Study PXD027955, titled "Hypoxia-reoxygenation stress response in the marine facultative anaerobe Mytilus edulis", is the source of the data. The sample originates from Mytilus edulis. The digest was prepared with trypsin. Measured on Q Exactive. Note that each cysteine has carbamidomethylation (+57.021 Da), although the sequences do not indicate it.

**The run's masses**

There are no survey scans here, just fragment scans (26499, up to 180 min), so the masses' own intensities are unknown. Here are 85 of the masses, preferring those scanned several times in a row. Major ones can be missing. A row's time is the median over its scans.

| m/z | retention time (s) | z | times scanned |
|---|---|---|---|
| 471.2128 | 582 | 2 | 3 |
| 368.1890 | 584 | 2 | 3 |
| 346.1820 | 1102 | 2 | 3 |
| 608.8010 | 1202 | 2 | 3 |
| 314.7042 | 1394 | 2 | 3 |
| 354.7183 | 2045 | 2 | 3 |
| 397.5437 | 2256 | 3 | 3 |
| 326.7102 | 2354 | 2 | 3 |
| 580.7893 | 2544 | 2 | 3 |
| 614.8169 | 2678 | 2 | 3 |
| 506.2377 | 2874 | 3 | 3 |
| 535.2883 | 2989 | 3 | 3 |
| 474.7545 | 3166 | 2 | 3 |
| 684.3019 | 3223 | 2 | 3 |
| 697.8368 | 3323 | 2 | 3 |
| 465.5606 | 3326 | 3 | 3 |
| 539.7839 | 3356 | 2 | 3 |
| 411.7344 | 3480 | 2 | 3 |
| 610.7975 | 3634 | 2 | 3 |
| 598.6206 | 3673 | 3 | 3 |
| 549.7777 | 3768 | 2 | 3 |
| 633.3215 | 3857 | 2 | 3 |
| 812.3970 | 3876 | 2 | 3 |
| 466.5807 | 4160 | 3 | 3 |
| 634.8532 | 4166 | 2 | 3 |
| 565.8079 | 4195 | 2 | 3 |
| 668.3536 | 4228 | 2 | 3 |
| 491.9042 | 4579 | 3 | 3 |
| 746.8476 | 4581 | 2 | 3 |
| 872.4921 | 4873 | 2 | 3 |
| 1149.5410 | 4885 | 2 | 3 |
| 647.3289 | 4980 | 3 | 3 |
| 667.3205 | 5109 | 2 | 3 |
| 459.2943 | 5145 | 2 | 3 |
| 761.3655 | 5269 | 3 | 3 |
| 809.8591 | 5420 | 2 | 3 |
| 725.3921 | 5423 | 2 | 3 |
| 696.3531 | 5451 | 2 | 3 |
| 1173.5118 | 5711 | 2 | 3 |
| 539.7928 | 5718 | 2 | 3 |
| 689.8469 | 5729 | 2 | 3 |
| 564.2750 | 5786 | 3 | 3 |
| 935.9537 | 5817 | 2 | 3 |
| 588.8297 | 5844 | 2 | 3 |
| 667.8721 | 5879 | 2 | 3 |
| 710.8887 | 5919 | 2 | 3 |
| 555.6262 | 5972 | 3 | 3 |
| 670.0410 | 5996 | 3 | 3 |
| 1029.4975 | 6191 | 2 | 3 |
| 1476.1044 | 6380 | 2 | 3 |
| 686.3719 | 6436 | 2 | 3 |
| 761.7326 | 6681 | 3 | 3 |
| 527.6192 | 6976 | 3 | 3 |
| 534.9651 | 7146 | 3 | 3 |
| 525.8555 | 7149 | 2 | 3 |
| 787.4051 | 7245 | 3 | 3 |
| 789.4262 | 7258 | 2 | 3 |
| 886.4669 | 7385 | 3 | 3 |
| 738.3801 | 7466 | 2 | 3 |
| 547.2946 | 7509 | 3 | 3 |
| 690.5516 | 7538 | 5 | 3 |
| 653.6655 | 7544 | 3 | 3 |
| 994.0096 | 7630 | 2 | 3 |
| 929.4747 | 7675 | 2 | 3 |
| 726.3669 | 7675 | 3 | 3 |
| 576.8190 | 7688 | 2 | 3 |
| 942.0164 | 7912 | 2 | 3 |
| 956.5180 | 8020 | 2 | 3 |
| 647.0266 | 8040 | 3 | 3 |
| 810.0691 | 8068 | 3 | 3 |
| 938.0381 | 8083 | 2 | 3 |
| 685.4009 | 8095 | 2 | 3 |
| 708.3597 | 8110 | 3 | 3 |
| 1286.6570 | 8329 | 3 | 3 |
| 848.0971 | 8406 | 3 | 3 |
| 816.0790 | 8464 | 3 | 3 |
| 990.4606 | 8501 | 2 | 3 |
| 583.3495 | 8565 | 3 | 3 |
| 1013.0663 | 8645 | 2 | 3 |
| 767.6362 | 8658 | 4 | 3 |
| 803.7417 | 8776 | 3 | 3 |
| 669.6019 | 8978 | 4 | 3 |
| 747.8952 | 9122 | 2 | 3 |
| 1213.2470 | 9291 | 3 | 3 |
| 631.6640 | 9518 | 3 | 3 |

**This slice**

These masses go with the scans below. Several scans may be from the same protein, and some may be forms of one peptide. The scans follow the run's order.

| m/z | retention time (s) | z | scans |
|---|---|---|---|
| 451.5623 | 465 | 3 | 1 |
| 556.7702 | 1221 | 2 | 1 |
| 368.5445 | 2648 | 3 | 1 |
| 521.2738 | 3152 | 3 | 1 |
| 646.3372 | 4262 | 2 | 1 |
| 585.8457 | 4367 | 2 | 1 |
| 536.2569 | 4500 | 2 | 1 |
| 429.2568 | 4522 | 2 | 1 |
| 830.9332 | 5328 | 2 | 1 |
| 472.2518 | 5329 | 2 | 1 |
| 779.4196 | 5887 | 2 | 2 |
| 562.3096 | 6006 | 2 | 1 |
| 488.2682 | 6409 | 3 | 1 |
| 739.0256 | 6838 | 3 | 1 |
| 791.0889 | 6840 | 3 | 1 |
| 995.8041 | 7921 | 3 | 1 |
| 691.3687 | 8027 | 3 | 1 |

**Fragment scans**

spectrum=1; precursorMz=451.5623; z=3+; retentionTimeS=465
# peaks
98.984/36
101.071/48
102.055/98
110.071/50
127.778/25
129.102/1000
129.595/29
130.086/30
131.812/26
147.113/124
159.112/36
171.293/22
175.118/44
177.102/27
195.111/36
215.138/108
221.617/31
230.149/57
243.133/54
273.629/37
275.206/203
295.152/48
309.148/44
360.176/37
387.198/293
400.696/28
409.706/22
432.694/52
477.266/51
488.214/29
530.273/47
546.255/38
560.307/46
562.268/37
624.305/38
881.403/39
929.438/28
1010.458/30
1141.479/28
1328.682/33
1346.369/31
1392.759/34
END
Peak labels: 147.113 is y1 +K; 275.206 is y2 +K; 477.266 is y4 +SD; 624.305 is y5 +M(+15.99); 881.403 is y7 +QE; 562.268 is y9(2+) +LE; 230.149 is b2 +TK; 129.102 is y1-18; 130.086 is y1-17; 129.595 is y2-17(2+); 560.307 is y5-64; 432.694 is y7-17(2+); 530.273 is y9-64(2+); 101.071 is imm Q; 102.055 is imm E
Best match: TKLEQEM(+15.99)SDKK, very strong, 99%
From: HIP1 (MEDL_4585, A0A8S3PZV9)

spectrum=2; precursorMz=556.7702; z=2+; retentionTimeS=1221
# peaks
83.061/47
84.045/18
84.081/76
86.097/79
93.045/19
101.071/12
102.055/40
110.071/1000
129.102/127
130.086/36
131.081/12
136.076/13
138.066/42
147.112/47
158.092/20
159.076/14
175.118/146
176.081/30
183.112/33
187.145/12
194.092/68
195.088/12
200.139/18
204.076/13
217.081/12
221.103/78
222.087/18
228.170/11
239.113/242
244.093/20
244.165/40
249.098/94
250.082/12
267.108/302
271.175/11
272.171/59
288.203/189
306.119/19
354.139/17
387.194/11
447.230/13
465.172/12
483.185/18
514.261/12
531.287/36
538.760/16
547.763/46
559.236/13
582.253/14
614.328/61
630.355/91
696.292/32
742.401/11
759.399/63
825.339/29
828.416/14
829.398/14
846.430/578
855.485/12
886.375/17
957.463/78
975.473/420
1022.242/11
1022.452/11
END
Peak labels: 175.118 is y1 +R; 288.203 is y2 +L; 531.287 is y4 +NE; 630.355 is y5 +V; 759.399 is y6 +E; 846.430 is y7 +S; 975.473 is y8 +E; 267.108 is b2 +HE; 354.139 is b3 +S; 483.185 is b4 +E; 582.253 is b5 +V; 696.292 is b6 +N; 825.339 is b7 +E; 158.092 is y1-17; 271.175 is y2-17; 514.261 is y4-17; 828.416 is y7-18; 829.398 is y7-17; 957.463 is y8-18; 249.098 is b2-18; 465.172 is b4-18; 239.113 is a2; 547.763 is precursor-18(2+); 217.081 is internal-ES; 244.093 is internal-NE; 84.045 is imm E-18; 86.097 is imm L/I; 102.055 is imm E; 110.071 is imm H
Best match: HESEVNELR, very strong, 99%
From: Formin-like protein 1,Formin-like protein 2,Formin-like protein,Formin-like protein 3 (MEDL_46548, A0A8S3TRM0)

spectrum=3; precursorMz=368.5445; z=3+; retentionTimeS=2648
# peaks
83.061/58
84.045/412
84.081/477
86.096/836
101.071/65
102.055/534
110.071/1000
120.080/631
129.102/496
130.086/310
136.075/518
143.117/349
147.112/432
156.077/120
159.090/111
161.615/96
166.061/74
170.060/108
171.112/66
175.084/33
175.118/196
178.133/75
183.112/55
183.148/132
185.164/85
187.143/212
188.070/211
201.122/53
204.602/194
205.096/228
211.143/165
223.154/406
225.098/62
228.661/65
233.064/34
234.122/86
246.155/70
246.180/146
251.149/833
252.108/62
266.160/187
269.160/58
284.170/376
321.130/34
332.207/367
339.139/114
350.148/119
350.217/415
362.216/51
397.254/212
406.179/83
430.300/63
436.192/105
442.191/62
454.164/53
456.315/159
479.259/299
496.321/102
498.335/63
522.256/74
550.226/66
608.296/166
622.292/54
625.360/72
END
Peak labels: 147.112 is y1 +K; 284.170 is y2 +H; 397.254 is y3 +L; 496.321 is y4 +V; 625.360 is y5 +E; 251.149 is b2 +HL; 350.217 is b3 +V; 479.259 is b4 +E; 608.296 is b5 +E; 129.102 is y1-18; 130.086 is y1-17; 266.160 is y2-18; 332.207 is b3-18; 223.154 is a2; 84.045 is imm E-18; 84.081 is imm K-17; 86.096 is imm L/I; 102.055 is imm E; 110.071 is imm H
Best match: HLVEEVLHK, very strong, 99%
From: HPGDS (MEDL_51915, A0A8S3UA15)

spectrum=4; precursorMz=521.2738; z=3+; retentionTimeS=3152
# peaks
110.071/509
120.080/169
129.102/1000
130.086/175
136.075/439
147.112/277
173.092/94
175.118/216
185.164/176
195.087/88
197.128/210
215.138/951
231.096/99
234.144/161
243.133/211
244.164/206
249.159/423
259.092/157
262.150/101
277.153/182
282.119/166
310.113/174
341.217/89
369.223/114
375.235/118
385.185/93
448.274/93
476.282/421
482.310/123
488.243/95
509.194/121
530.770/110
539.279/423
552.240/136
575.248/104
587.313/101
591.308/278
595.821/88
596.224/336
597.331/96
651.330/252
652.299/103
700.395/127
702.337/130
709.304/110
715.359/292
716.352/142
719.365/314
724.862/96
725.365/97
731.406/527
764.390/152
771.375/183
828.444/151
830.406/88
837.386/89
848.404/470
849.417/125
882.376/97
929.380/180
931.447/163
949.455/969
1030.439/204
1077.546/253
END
Peak labels: 175.118 is y1 +R; 262.150 is y2 +S; 375.235 is y3 +L; 476.282 is y4 +T; 591.308 is y5 +D; 719.365 is y6 +Q; 848.404 is y7 +E; 949.455 is y8 +T; 1077.546 is y9 +K; 539.279 is y9(2+); 595.821 is y10(2+) +I; 724.862 is y12(2+) +EE; 243.133 is b2 +LE; 702.337 is y6-17; 931.447 is y8-18; 530.770 is y9-17(2+); 587.313 is y10-17(2+); 651.330 is y11-18(2+); 716.352 is y12-17(2+); 215.138 is a2; 231.096 is internal-TE; 259.092 is internal-EE; 725.365 is y12(2+) iso1
Best match: LEEIKTEQDTLSR, very strong, 99%
From: CARD domain-containing protein (MEDL_3203, A0A8S3PVS4)

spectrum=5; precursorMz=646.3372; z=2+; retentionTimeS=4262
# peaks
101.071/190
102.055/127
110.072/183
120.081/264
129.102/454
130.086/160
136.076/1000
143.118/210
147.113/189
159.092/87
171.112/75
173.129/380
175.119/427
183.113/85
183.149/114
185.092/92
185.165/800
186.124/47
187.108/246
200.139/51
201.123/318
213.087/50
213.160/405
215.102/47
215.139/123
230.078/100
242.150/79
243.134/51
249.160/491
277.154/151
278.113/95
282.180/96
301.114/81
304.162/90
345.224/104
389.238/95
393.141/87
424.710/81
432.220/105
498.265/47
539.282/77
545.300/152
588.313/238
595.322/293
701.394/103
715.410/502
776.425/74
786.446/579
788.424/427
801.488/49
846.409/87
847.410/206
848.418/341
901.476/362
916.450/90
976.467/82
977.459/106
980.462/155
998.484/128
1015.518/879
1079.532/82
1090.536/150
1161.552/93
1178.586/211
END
Peak labels: 175.119 is y1 +R; 304.162 is y2 +E; 432.220 is y3 +Q; 545.300 is y4 +L; 715.410 is y6 +GL; 786.446 is y7 +A; 901.476 is y8 +D; 1015.518 is y9 +N; 1178.586 is y10 +Y; 277.154 is b2 +IY; 998.484 is y9-17; 1161.552 is y10-17; 249.160 is a2; 242.150 is internal-AGL; 301.114 is internal-NDA; 393.141 is internal-YND; 101.071 is imm Q; 102.055 is imm E; 136.076 is imm Y
Best match: IYNDAGLLQER, very strong, 99%
From: Teneurin-a (MEDL_68533, A0A8S3VRM1)

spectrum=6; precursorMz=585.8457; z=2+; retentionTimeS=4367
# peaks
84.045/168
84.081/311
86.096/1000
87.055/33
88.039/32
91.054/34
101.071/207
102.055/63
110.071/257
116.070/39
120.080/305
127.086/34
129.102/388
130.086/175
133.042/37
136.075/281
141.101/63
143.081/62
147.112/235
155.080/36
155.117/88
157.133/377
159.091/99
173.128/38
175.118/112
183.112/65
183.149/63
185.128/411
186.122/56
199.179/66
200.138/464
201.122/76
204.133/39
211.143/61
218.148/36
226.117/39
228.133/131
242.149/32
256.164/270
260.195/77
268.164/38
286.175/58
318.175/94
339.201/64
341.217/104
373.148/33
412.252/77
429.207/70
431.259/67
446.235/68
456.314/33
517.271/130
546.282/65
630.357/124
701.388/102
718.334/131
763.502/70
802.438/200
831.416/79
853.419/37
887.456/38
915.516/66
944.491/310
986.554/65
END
Peak labels: 147.112 is y1 +K; 204.133 is y2 +G; 318.175 is y3 +N; 446.235 is y4 +Q; 517.271 is y5 +A; 630.357 is y6 +L; 701.388 is y7 +A; 802.438 is y8 +T; 915.516 is y9 +L; 986.554 is y10 +A; 185.128 is b2 +AL; 256.164 is b3 +A; 129.102 is y1-18; 130.086 is y1-17; 186.122 is y2-18; 429.207 is y4-17; 157.133 is a2; 268.164 is internal-ALT-18; 286.175 is internal-ALT; 84.045 is imm Q-17; 84.081 is imm K-17; 86.096 is imm L/I; 87.055 is imm N; 101.071 is imm Q
Best match: ALALTALAQNGK, very strong, 99%
From: SNX8 (MEDL_64588, A0A8S3VHE9)

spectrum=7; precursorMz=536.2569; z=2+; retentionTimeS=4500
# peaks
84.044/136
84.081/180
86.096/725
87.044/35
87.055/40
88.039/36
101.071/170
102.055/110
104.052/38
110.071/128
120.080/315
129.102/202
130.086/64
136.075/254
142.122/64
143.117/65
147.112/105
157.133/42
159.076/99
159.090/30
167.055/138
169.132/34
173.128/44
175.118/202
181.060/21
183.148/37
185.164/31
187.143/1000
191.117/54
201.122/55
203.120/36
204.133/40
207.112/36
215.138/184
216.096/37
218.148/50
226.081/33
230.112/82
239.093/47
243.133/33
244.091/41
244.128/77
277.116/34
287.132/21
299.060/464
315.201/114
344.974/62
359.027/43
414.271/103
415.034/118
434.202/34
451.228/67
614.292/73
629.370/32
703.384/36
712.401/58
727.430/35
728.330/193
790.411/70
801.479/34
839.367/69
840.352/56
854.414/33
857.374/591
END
Peak labels: 175.118 is y1 +R; 451.228 is y3 +FE; 614.292 is y4 +Y; 728.330 is y5 +N; 857.374 is y6 +E; 215.138 is b2 +TI; 287.132 is y2-17; 434.202 is y3-17; 839.367 is y6-18; 840.352 is y6-17; 187.143 is a2; 216.096 is internal-EN-28; 226.081 is internal-EN-18; 243.133 is internal-IE; 244.091 is internal-EN; 277.116 is internal-FE; 84.044 is imm E-18; 86.096 is imm L/I; 87.055 is imm N; 102.055 is imm E; 120.080 is imm F; 136.075 is imm Y
Best match: TIENYFER, very strong, 99%
From: CARD domain-containing protein (MEDL_3203, A0A8S3PVS4)

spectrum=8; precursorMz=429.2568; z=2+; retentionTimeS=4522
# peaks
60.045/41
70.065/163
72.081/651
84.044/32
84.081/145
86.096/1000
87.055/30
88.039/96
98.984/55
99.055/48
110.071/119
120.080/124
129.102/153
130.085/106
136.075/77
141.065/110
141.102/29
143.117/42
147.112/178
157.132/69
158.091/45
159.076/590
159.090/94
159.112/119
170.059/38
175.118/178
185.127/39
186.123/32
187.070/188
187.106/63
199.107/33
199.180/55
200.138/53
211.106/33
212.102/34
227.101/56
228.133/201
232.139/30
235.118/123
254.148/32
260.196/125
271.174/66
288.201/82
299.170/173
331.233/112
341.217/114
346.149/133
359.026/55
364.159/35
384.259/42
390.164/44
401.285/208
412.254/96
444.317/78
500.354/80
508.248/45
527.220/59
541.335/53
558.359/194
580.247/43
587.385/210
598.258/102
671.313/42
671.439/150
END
Peak labels: 147.112 is y1 +K; 260.196 is y2 +I; 331.233 is y3 +A; 444.317 is y4 +L; 558.359 is y5 +N; 671.439 is y6 +L; 187.070 is b2 +DA; 129.102 is y1-18; 130.085 is y1-17; 541.335 is y5-17; 88.039 is a1; 159.076 is a2; 299.170 is internal-ALN; 341.217 is internal-LNL; 412.254 is internal-ALNL; 84.081 is imm K-17; 86.096 is imm L/I; 87.055 is imm N
Best match: DALNLAIK, very strong, 98%
From: Proteasome subunit alpha type (MEDL_8808, A0A8S3QEN5)

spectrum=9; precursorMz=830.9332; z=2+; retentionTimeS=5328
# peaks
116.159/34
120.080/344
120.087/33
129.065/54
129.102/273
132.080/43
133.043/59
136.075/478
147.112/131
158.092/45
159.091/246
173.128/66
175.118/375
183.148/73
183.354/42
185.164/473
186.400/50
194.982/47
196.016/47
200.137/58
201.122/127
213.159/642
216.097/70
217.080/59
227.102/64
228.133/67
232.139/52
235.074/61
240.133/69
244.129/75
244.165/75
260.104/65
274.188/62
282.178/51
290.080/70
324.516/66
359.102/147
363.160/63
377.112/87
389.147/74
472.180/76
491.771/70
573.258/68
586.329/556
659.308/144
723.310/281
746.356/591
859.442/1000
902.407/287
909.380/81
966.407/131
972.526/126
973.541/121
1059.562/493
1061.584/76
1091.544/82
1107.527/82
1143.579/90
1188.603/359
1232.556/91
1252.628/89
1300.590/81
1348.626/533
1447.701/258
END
Peak labels: 175.118 is y1 +R; 274.188 is y2 +V; 586.329 is y5 +PSQ; 746.356 is y6 +C; 859.442 is y7 +L; 972.526 is y8 +I; 1059.562 is y9 +S; 1188.603 is y10 +E; 1348.626 is y11 +C; 1447.701 is y12 +V; 213.159 is b2 +LV; 158.092 is y1-17; 185.164 is a2; 173.128 is internal-SI-28; 200.137 is internal-QV-28; 201.122 is internal-SI; 216.097 is internal-SQ; 217.080 is internal-ES; 228.133 is internal-QV; 260.104 is internal-VC; 290.080 is internal-CE; 359.102 is internal-CES-18; 377.112 is internal-CES; 389.147 is internal-VCE; 133.043 is imm C(cam)
Best match: LVVCESILCPSQVR isolated at M+1, very strong, 99%
From: Sulfide:quinone oxidoreductase, mitochondrial (MEDL_8867, A0A8S3QE95)

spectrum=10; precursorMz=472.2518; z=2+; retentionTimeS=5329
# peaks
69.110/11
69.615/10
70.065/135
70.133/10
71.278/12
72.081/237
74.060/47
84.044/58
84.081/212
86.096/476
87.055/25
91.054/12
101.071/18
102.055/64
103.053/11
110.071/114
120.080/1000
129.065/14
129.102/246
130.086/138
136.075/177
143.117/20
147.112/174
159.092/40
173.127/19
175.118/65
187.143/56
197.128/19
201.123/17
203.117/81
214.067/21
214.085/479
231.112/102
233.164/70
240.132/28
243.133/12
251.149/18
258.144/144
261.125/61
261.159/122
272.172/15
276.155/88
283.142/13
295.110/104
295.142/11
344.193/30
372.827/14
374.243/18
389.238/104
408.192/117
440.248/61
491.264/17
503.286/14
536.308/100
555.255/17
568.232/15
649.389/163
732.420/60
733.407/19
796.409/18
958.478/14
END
Peak labels: 147.112 is y1 +K; 276.155 is y2 +E; 389.238 is y3 +I; 536.308 is y4 +F; 649.389 is y5 +L; 295.110 is b2 +FM(+15.99); 408.192 is b3 +L; 129.102 is y1-18; 130.086 is y1-17; 258.144 is y2-18; 231.112 is b2-64; 344.193 is b3-64; 491.264 is b4-64; 440.248 is precursor-64(2+); 233.164 is internal-LF-28; 243.133 is internal-IE; 261.125 is internal-M(+15.99)L; 261.159 is internal-LF; 374.243 is internal-LFI; 503.286 is internal-LFIE; 84.044 is imm E-18; 84.081 is imm K-17; 86.096 is imm L/I; 102.055 is imm E; 120.080 is imm F
Best match: FM(+15.99)LFIEK, very strong, 99%
From: HPGDS (MEDL_51915, A0A8S3UA15)

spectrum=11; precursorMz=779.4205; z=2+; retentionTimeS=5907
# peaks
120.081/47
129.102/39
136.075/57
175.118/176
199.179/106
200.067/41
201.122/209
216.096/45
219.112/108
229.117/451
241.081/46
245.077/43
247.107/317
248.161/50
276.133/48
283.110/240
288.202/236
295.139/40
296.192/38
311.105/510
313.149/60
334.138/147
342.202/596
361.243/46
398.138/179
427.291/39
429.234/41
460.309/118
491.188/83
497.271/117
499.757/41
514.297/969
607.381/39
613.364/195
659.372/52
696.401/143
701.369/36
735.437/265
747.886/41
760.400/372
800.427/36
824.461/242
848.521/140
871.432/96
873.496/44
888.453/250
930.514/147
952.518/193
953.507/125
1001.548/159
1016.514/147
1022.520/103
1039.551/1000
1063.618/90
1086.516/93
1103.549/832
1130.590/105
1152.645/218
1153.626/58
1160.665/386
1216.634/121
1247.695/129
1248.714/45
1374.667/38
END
Peak labels: no assignments
Best match: unassigned
Several fragments fit a peptide of similar m/z: M(+15.99)YSPSQIGAFVLTK (2+), giving 248.161 is y2; 311.105 is b2; 361.243 is y3; 398.138 is b3; 607.381 is y5; 735.437 is y7; 848.521 is y8; 1063.618 is y10; 1160.665 is y11; 1247.695 is y12

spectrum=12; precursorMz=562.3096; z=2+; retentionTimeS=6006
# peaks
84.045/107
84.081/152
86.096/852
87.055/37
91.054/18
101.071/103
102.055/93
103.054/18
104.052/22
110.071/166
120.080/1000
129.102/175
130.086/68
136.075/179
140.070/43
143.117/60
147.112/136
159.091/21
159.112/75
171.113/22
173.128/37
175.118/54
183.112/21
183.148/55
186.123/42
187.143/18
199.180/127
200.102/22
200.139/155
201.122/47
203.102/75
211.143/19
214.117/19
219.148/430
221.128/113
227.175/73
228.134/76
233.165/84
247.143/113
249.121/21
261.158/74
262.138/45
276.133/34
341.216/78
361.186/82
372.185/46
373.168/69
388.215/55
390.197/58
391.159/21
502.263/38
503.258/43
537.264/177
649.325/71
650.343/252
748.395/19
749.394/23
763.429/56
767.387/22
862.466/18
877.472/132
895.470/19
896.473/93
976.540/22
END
Peak labels: 147.112 is y1 +K; 262.138 is y2 +D; 390.197 is y3 +Q; 537.264 is y4 +F; 650.343 is y5 +L; 763.429 is y6 +I; 877.472 is y7 +N; 976.540 is y8 +V; 247.143 is b2 +FV; 361.186 is b3 +N; 129.102 is y1-18; 130.086 is y1-17; 372.185 is y3-18; 373.168 is y3-17; 219.148 is a2; 186.123 is internal-VN-28; 199.180 is internal-IL-28; 200.139 is internal-NI-28; 214.117 is internal-VN; 227.175 is internal-IL; 228.134 is internal-NI; 233.165 is internal-LF-28; 261.158 is internal-LF; 276.133 is internal-FQ; 341.216 is internal-NIL; 391.159 is internal-FQD; 84.045 is imm Q-17; 84.081 is imm K-17; 86.096 is imm L/I; 87.055 is imm N; 101.071 is imm Q; 120.080 is imm F
Best match: FVNILFQDK, very strong, 99%
From: YME1 (MEDL_1413, A0A8S3PPS5)

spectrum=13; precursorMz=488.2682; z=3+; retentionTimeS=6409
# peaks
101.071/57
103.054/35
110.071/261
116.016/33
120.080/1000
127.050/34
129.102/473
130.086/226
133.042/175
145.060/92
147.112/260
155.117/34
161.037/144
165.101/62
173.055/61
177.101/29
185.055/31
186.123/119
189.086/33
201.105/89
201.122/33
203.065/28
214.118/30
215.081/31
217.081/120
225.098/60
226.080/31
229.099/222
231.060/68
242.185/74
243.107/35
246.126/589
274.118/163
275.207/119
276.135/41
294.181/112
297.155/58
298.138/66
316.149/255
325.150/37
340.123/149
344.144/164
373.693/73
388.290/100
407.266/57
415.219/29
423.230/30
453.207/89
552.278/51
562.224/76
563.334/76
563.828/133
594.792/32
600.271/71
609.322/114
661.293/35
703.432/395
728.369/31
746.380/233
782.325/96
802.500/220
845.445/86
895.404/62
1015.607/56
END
Peak labels: 147.112 is y1 +K; 275.207 is y2 +K; 388.290 is y3 +L; 703.432 is y6 +SEV; 802.500 is y7 +V; 1015.607 is y9 +NV; 173.055 is b2 +DG; 562.224 is b5 +FQN; 661.293 is b6 +V; 129.102 is y1-18; 130.086 is y1-17; 563.334 is y10-18(2+); 563.828 is y10-17(2+); 145.060 is a2; 298.138 is internal-VSE-18; 316.149 is internal-VSE; 415.219 is internal-VVSE; 101.071 is imm Q; 120.080 is imm F
Best match: DGFQNVVSEVLKK, very strong, 99%
From: CD9 (MEDL_8463, A0A8S3QAL5)
Another precursor seems to contribute: CIDDLVHSDLFK (3+), giving 274.118 is b2; 294.181 is y2; 407.266 is y3; 609.322 is y5; 746.380 is y6; 845.445 is y7

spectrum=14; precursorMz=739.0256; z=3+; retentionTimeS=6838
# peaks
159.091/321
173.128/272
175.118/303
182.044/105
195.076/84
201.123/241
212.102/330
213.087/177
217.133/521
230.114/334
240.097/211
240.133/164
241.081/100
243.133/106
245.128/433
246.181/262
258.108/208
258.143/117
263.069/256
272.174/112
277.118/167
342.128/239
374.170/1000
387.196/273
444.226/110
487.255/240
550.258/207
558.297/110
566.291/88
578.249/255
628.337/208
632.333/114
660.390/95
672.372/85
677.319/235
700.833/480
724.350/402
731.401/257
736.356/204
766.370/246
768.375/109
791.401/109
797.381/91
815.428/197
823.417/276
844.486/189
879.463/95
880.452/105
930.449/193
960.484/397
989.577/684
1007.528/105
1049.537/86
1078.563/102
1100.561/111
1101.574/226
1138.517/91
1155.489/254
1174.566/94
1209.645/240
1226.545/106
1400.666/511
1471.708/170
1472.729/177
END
Peak labels: 246.181 is y2 +VK; 724.350 is y6; 823.417 is y7 +V; 960.484 is y8 +H; 1174.566 is y10 +DV; 1400.666 is y12 +PE; 700.833 is y12(2+); 1471.708 is y13 +A; 736.356 is y13(2+); 258.108 is b2 +QE; 240.097 is b2-18; 241.081 is b2-17; 797.381 is b7-18; 230.114 is a2; 342.128 is internal-PED; 374.170 is internal-EPF; 487.255 is internal-PFEI; 677.319 is internal-PEDVHV
Best match: QEPFEIAPEDVHVTFDDVK, strong, 90%
From: YME1 (MEDL_1413, A0A8S3PPS5)

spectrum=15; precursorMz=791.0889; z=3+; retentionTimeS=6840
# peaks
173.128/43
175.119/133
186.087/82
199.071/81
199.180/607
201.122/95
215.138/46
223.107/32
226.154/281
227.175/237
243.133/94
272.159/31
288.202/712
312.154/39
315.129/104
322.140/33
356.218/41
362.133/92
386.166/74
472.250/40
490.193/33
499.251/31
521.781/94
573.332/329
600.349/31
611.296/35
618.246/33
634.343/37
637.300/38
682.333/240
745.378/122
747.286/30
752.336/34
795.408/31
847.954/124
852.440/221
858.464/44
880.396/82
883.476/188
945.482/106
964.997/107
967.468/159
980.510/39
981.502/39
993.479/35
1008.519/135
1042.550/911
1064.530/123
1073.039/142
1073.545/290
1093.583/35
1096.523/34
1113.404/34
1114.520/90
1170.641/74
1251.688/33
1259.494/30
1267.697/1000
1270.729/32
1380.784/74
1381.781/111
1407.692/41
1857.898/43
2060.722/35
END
Peak labels: 175.119 is y1 +R; 288.202 is y2 +L; 573.332 is y5 +LGD; 745.378 is y7 +GD; 858.464 is y8 +L; 1042.550 is y10 +PS; 521.781 is y10(2+); 1170.641 is y11 +K; 1267.697 is y12 +P; 634.343 is y12(2+); 1380.784 is y13 +L; 847.954 is y16(2+) +GQE; 883.476 is y17(2+) +A; 964.997 is y18(2+) +Y; 1008.519 is y19(2+) +S; 1073.039 is y20(2+) +E; 227.175 is b2 +LL; 356.218 is b3 +E; 1064.530 is y20-17(2+); 199.180 is a2; 173.128 is internal-SL-28; 186.087 is internal-GQ; 201.122 is internal-SL; 215.138 is internal-LE-28; 226.154 is internal-PK; 243.133 is internal-LE; 315.129 is internal-GQE; 322.140 is internal-SYA; 386.166 is internal-AGQE; 1073.545 is y20(2+) iso1; 1381.781 is y13 iso1
Best match: LLESYAGQELPKPSLGDLGDLR, very strong, 99%
From: SNX8 (MEDL_64588, A0A8S3VHE9)

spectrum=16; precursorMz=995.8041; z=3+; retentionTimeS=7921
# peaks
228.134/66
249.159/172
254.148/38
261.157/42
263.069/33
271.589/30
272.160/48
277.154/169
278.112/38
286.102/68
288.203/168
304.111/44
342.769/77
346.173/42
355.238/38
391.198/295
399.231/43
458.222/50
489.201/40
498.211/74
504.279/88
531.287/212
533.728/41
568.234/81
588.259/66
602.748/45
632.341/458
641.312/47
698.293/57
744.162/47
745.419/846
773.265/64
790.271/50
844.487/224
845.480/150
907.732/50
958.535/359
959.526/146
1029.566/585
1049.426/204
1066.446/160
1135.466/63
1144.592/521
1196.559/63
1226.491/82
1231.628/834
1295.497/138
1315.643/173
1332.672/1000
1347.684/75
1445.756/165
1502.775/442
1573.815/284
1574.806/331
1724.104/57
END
Peak labels: 288.203 is y2 +LR; 531.287 is y4 +NE; 632.341 is y5 +T; 745.419 is y6 +L; 844.487 is y7 +V; 958.535 is y8 +N; 1029.566 is y9 +A; 1144.592 is y10 +D; 1231.628 is y11 +S; 1332.672 is y12 +T; 1445.756 is y13 +I; 1502.775 is y14 +G; 1573.815 is y15 +A; 277.154 is b2 +IY; 391.198 is b3 +N; 504.279 is b4 +L; 1066.446 is b9; 399.231 is y3-18; 1315.643 is y12-17; 1049.426 is b9-17; 1295.497 is b11-18; 249.159 is a2; 228.134 is internal-NL; 254.148 is internal-GIT-18; 263.069 is internal-DM(+15.99); 272.160 is internal-GIT; 278.112 is internal-YN; 286.102 is internal-TSD-18; 304.111 is internal-TSD; 458.222 is internal-LTNE; 1574.806 is y15 iso1
Best match: IYNLNDDM(+15.99)ACSVAGITSDANVLTNELR, very strong, 99%
From: Proteasome subunit alpha type (MEDL_8808, A0A8S3QEN5)

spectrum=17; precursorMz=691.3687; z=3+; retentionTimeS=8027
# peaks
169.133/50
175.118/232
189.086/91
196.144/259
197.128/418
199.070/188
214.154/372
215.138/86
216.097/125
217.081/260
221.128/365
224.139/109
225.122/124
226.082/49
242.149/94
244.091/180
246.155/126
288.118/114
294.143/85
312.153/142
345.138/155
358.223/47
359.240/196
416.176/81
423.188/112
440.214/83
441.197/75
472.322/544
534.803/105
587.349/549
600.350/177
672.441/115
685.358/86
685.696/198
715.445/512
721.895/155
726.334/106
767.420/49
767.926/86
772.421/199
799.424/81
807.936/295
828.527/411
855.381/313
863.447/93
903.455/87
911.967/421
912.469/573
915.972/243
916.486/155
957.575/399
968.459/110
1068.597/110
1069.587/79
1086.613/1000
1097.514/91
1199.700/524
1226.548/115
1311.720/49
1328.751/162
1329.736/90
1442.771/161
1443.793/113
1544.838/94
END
Peak labels: 175.118 is y1 +R; 246.155 is y2 +A; 359.240 is y3 +L; 472.322 is y4 +L; 587.349 is y5 +D; 715.445 is y6 +K; 358.223 is y6(2+); 828.527 is y7 +L; 957.575 is y8 +E; 1086.613 is y9 +E; 1199.700 is y10 +I; 600.350 is y10(2+); 1442.771 is y12 +NE; 721.895 is y12(2+); 772.421 is y13(2+) +T; 807.936 is y14(2+) +A; 915.972 is y16(2+) +SE; 242.149 is b2 +QL; 1068.597 is y9-18; 1069.587 is y9-17; 534.803 is y9-18(2+); 1311.720 is y11-17; 799.424 is y14-17(2+); 863.447 is y15-18(2+); 224.139 is b2-18; 225.122 is b2-17; 312.153 is b3-17; 440.214 is b4-18; 441.197 is b4-17; 726.334 is b7-18; 855.381 is b8-18; 968.459 is b9-18; 1097.514 is b10-18; 1226.548 is b11-18; 214.154 is a2; 685.358 is precursor-18(3+); 685.696 is precursor-17(3+); 189.086 is internal-SE-28; 199.070 is internal-SE-18; 216.097 is internal-TN; 217.081 is internal-SE; 226.082 is internal-NE-18; 244.091 is internal-NE; 288.118 is internal-SEA; 345.138 is internal-TNE; 416.176 is internal-EATN
Best match: QLSEATNEIEELKDLLAR, very strong, 99%
From: Formin-like protein 1,Formin-like protein 2,Formin-like protein,Formin-like protein 3 (MEDL_46548, A0A8S3TRM0)

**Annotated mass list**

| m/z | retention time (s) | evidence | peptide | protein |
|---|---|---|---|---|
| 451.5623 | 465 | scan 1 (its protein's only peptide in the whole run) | TKLEQEM(+15.99)SDKK | HIP1 (A0A8S3PZV9) (rests on one peptide) |
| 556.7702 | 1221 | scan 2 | HESEVNELR | Formin-like protein 1,Formin-like protein 2,Formin-like protein,Formin-like protein 3 (A0A8S3TRM0) |
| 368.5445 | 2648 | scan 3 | HLVEEVLHK | HPGDS (A0A8S3UA15) |
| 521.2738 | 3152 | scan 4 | LEEIKTEQDTLSR | CARD domain-containing protein (A0A8S3PVS4) |
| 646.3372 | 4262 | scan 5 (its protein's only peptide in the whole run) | IYNDAGLLQER | Teneurin-a (A0A8S3VRM1) (rests on one peptide) |
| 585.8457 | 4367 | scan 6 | ALALTALAQNGK | SNX8 (A0A8S3VHE9) |
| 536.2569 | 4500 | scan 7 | TIENYFER | CARD domain-containing protein (A0A8S3PVS4) |
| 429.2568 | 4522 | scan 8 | DALNLAIK | Proteasome subunit alpha type (A0A8S3QEN5) |
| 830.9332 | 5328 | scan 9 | LVVCESILCPSQVR isolated at M+1 | Sulfide:quinone oxidoreductase, mitochondrial (A0A8S3QE95) |
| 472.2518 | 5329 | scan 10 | FM(+15.99)LFIEK | HPGDS (A0A8S3UA15) |
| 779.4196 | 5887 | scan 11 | unassigned | - |
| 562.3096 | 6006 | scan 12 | FVNILFQDK | YME1 (A0A8S3PPS5) |
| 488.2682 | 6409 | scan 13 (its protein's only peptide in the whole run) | DGFQNVVSEVLKK | CD9 (A0A8S3QAL5) (rests on one peptide) |
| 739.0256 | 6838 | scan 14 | QEPFEIAPEDVHVTFDDVK | YME1 (A0A8S3PPS5) |
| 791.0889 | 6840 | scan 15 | LLESYAGQELPKPSLGDLGDLR | SNX8 (A0A8S3VHE9) |
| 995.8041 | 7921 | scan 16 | IYNLNDDM(+15.99)ACSVAGITSDANVLTNELR | Proteasome subunit alpha type (A0A8S3QEN5) |
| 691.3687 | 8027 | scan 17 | QLSEATNEIEELKDLLAR | Formin-like protein 1,Formin-like protein 2,Formin-like protein,Formin-like protein 3 (A0A8S3TRM0) |

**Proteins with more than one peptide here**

- Scans 2 and 17: 2 peptides of Formin-like protein 1,Formin-like protein 2,Formin-like protein,Formin-like protein 3 (MEDL_46548, A0A8S3TRM0). These scans cover residues 501-527 of its 1092 residues.
- Scans 3 and 10: 2 peptides of HPGDS (MEDL_51915, A0A8S3UA15). These scans cover residues 121-136 of its 205 residues.
- Scans 4 and 7: 2 peptides of CARD domain-containing protein (MEDL_3203, A0A8S3PVS4). These scans cover residues 305-317 and 384-391 of its 1058 residues.
- Scans 6 and 15: 2 peptides of SNX8 (MEDL_64588, A0A8S3VHE9). These scans cover residues 72-83 and 89-110 of its 171 residues.
- Scans 8 and 16: 2 peptides of Proteasome subunit alpha type (MEDL_8808, A0A8S3QEN5). These scans cover residues 65-91 and 188-195 of its 255 residues.
- Scans 12 and 14: 2 peptides of YME1 (MEDL_1413, A0A8S3PPS5). These scans cover residues 177-185 and 276-294 of its 739 residues.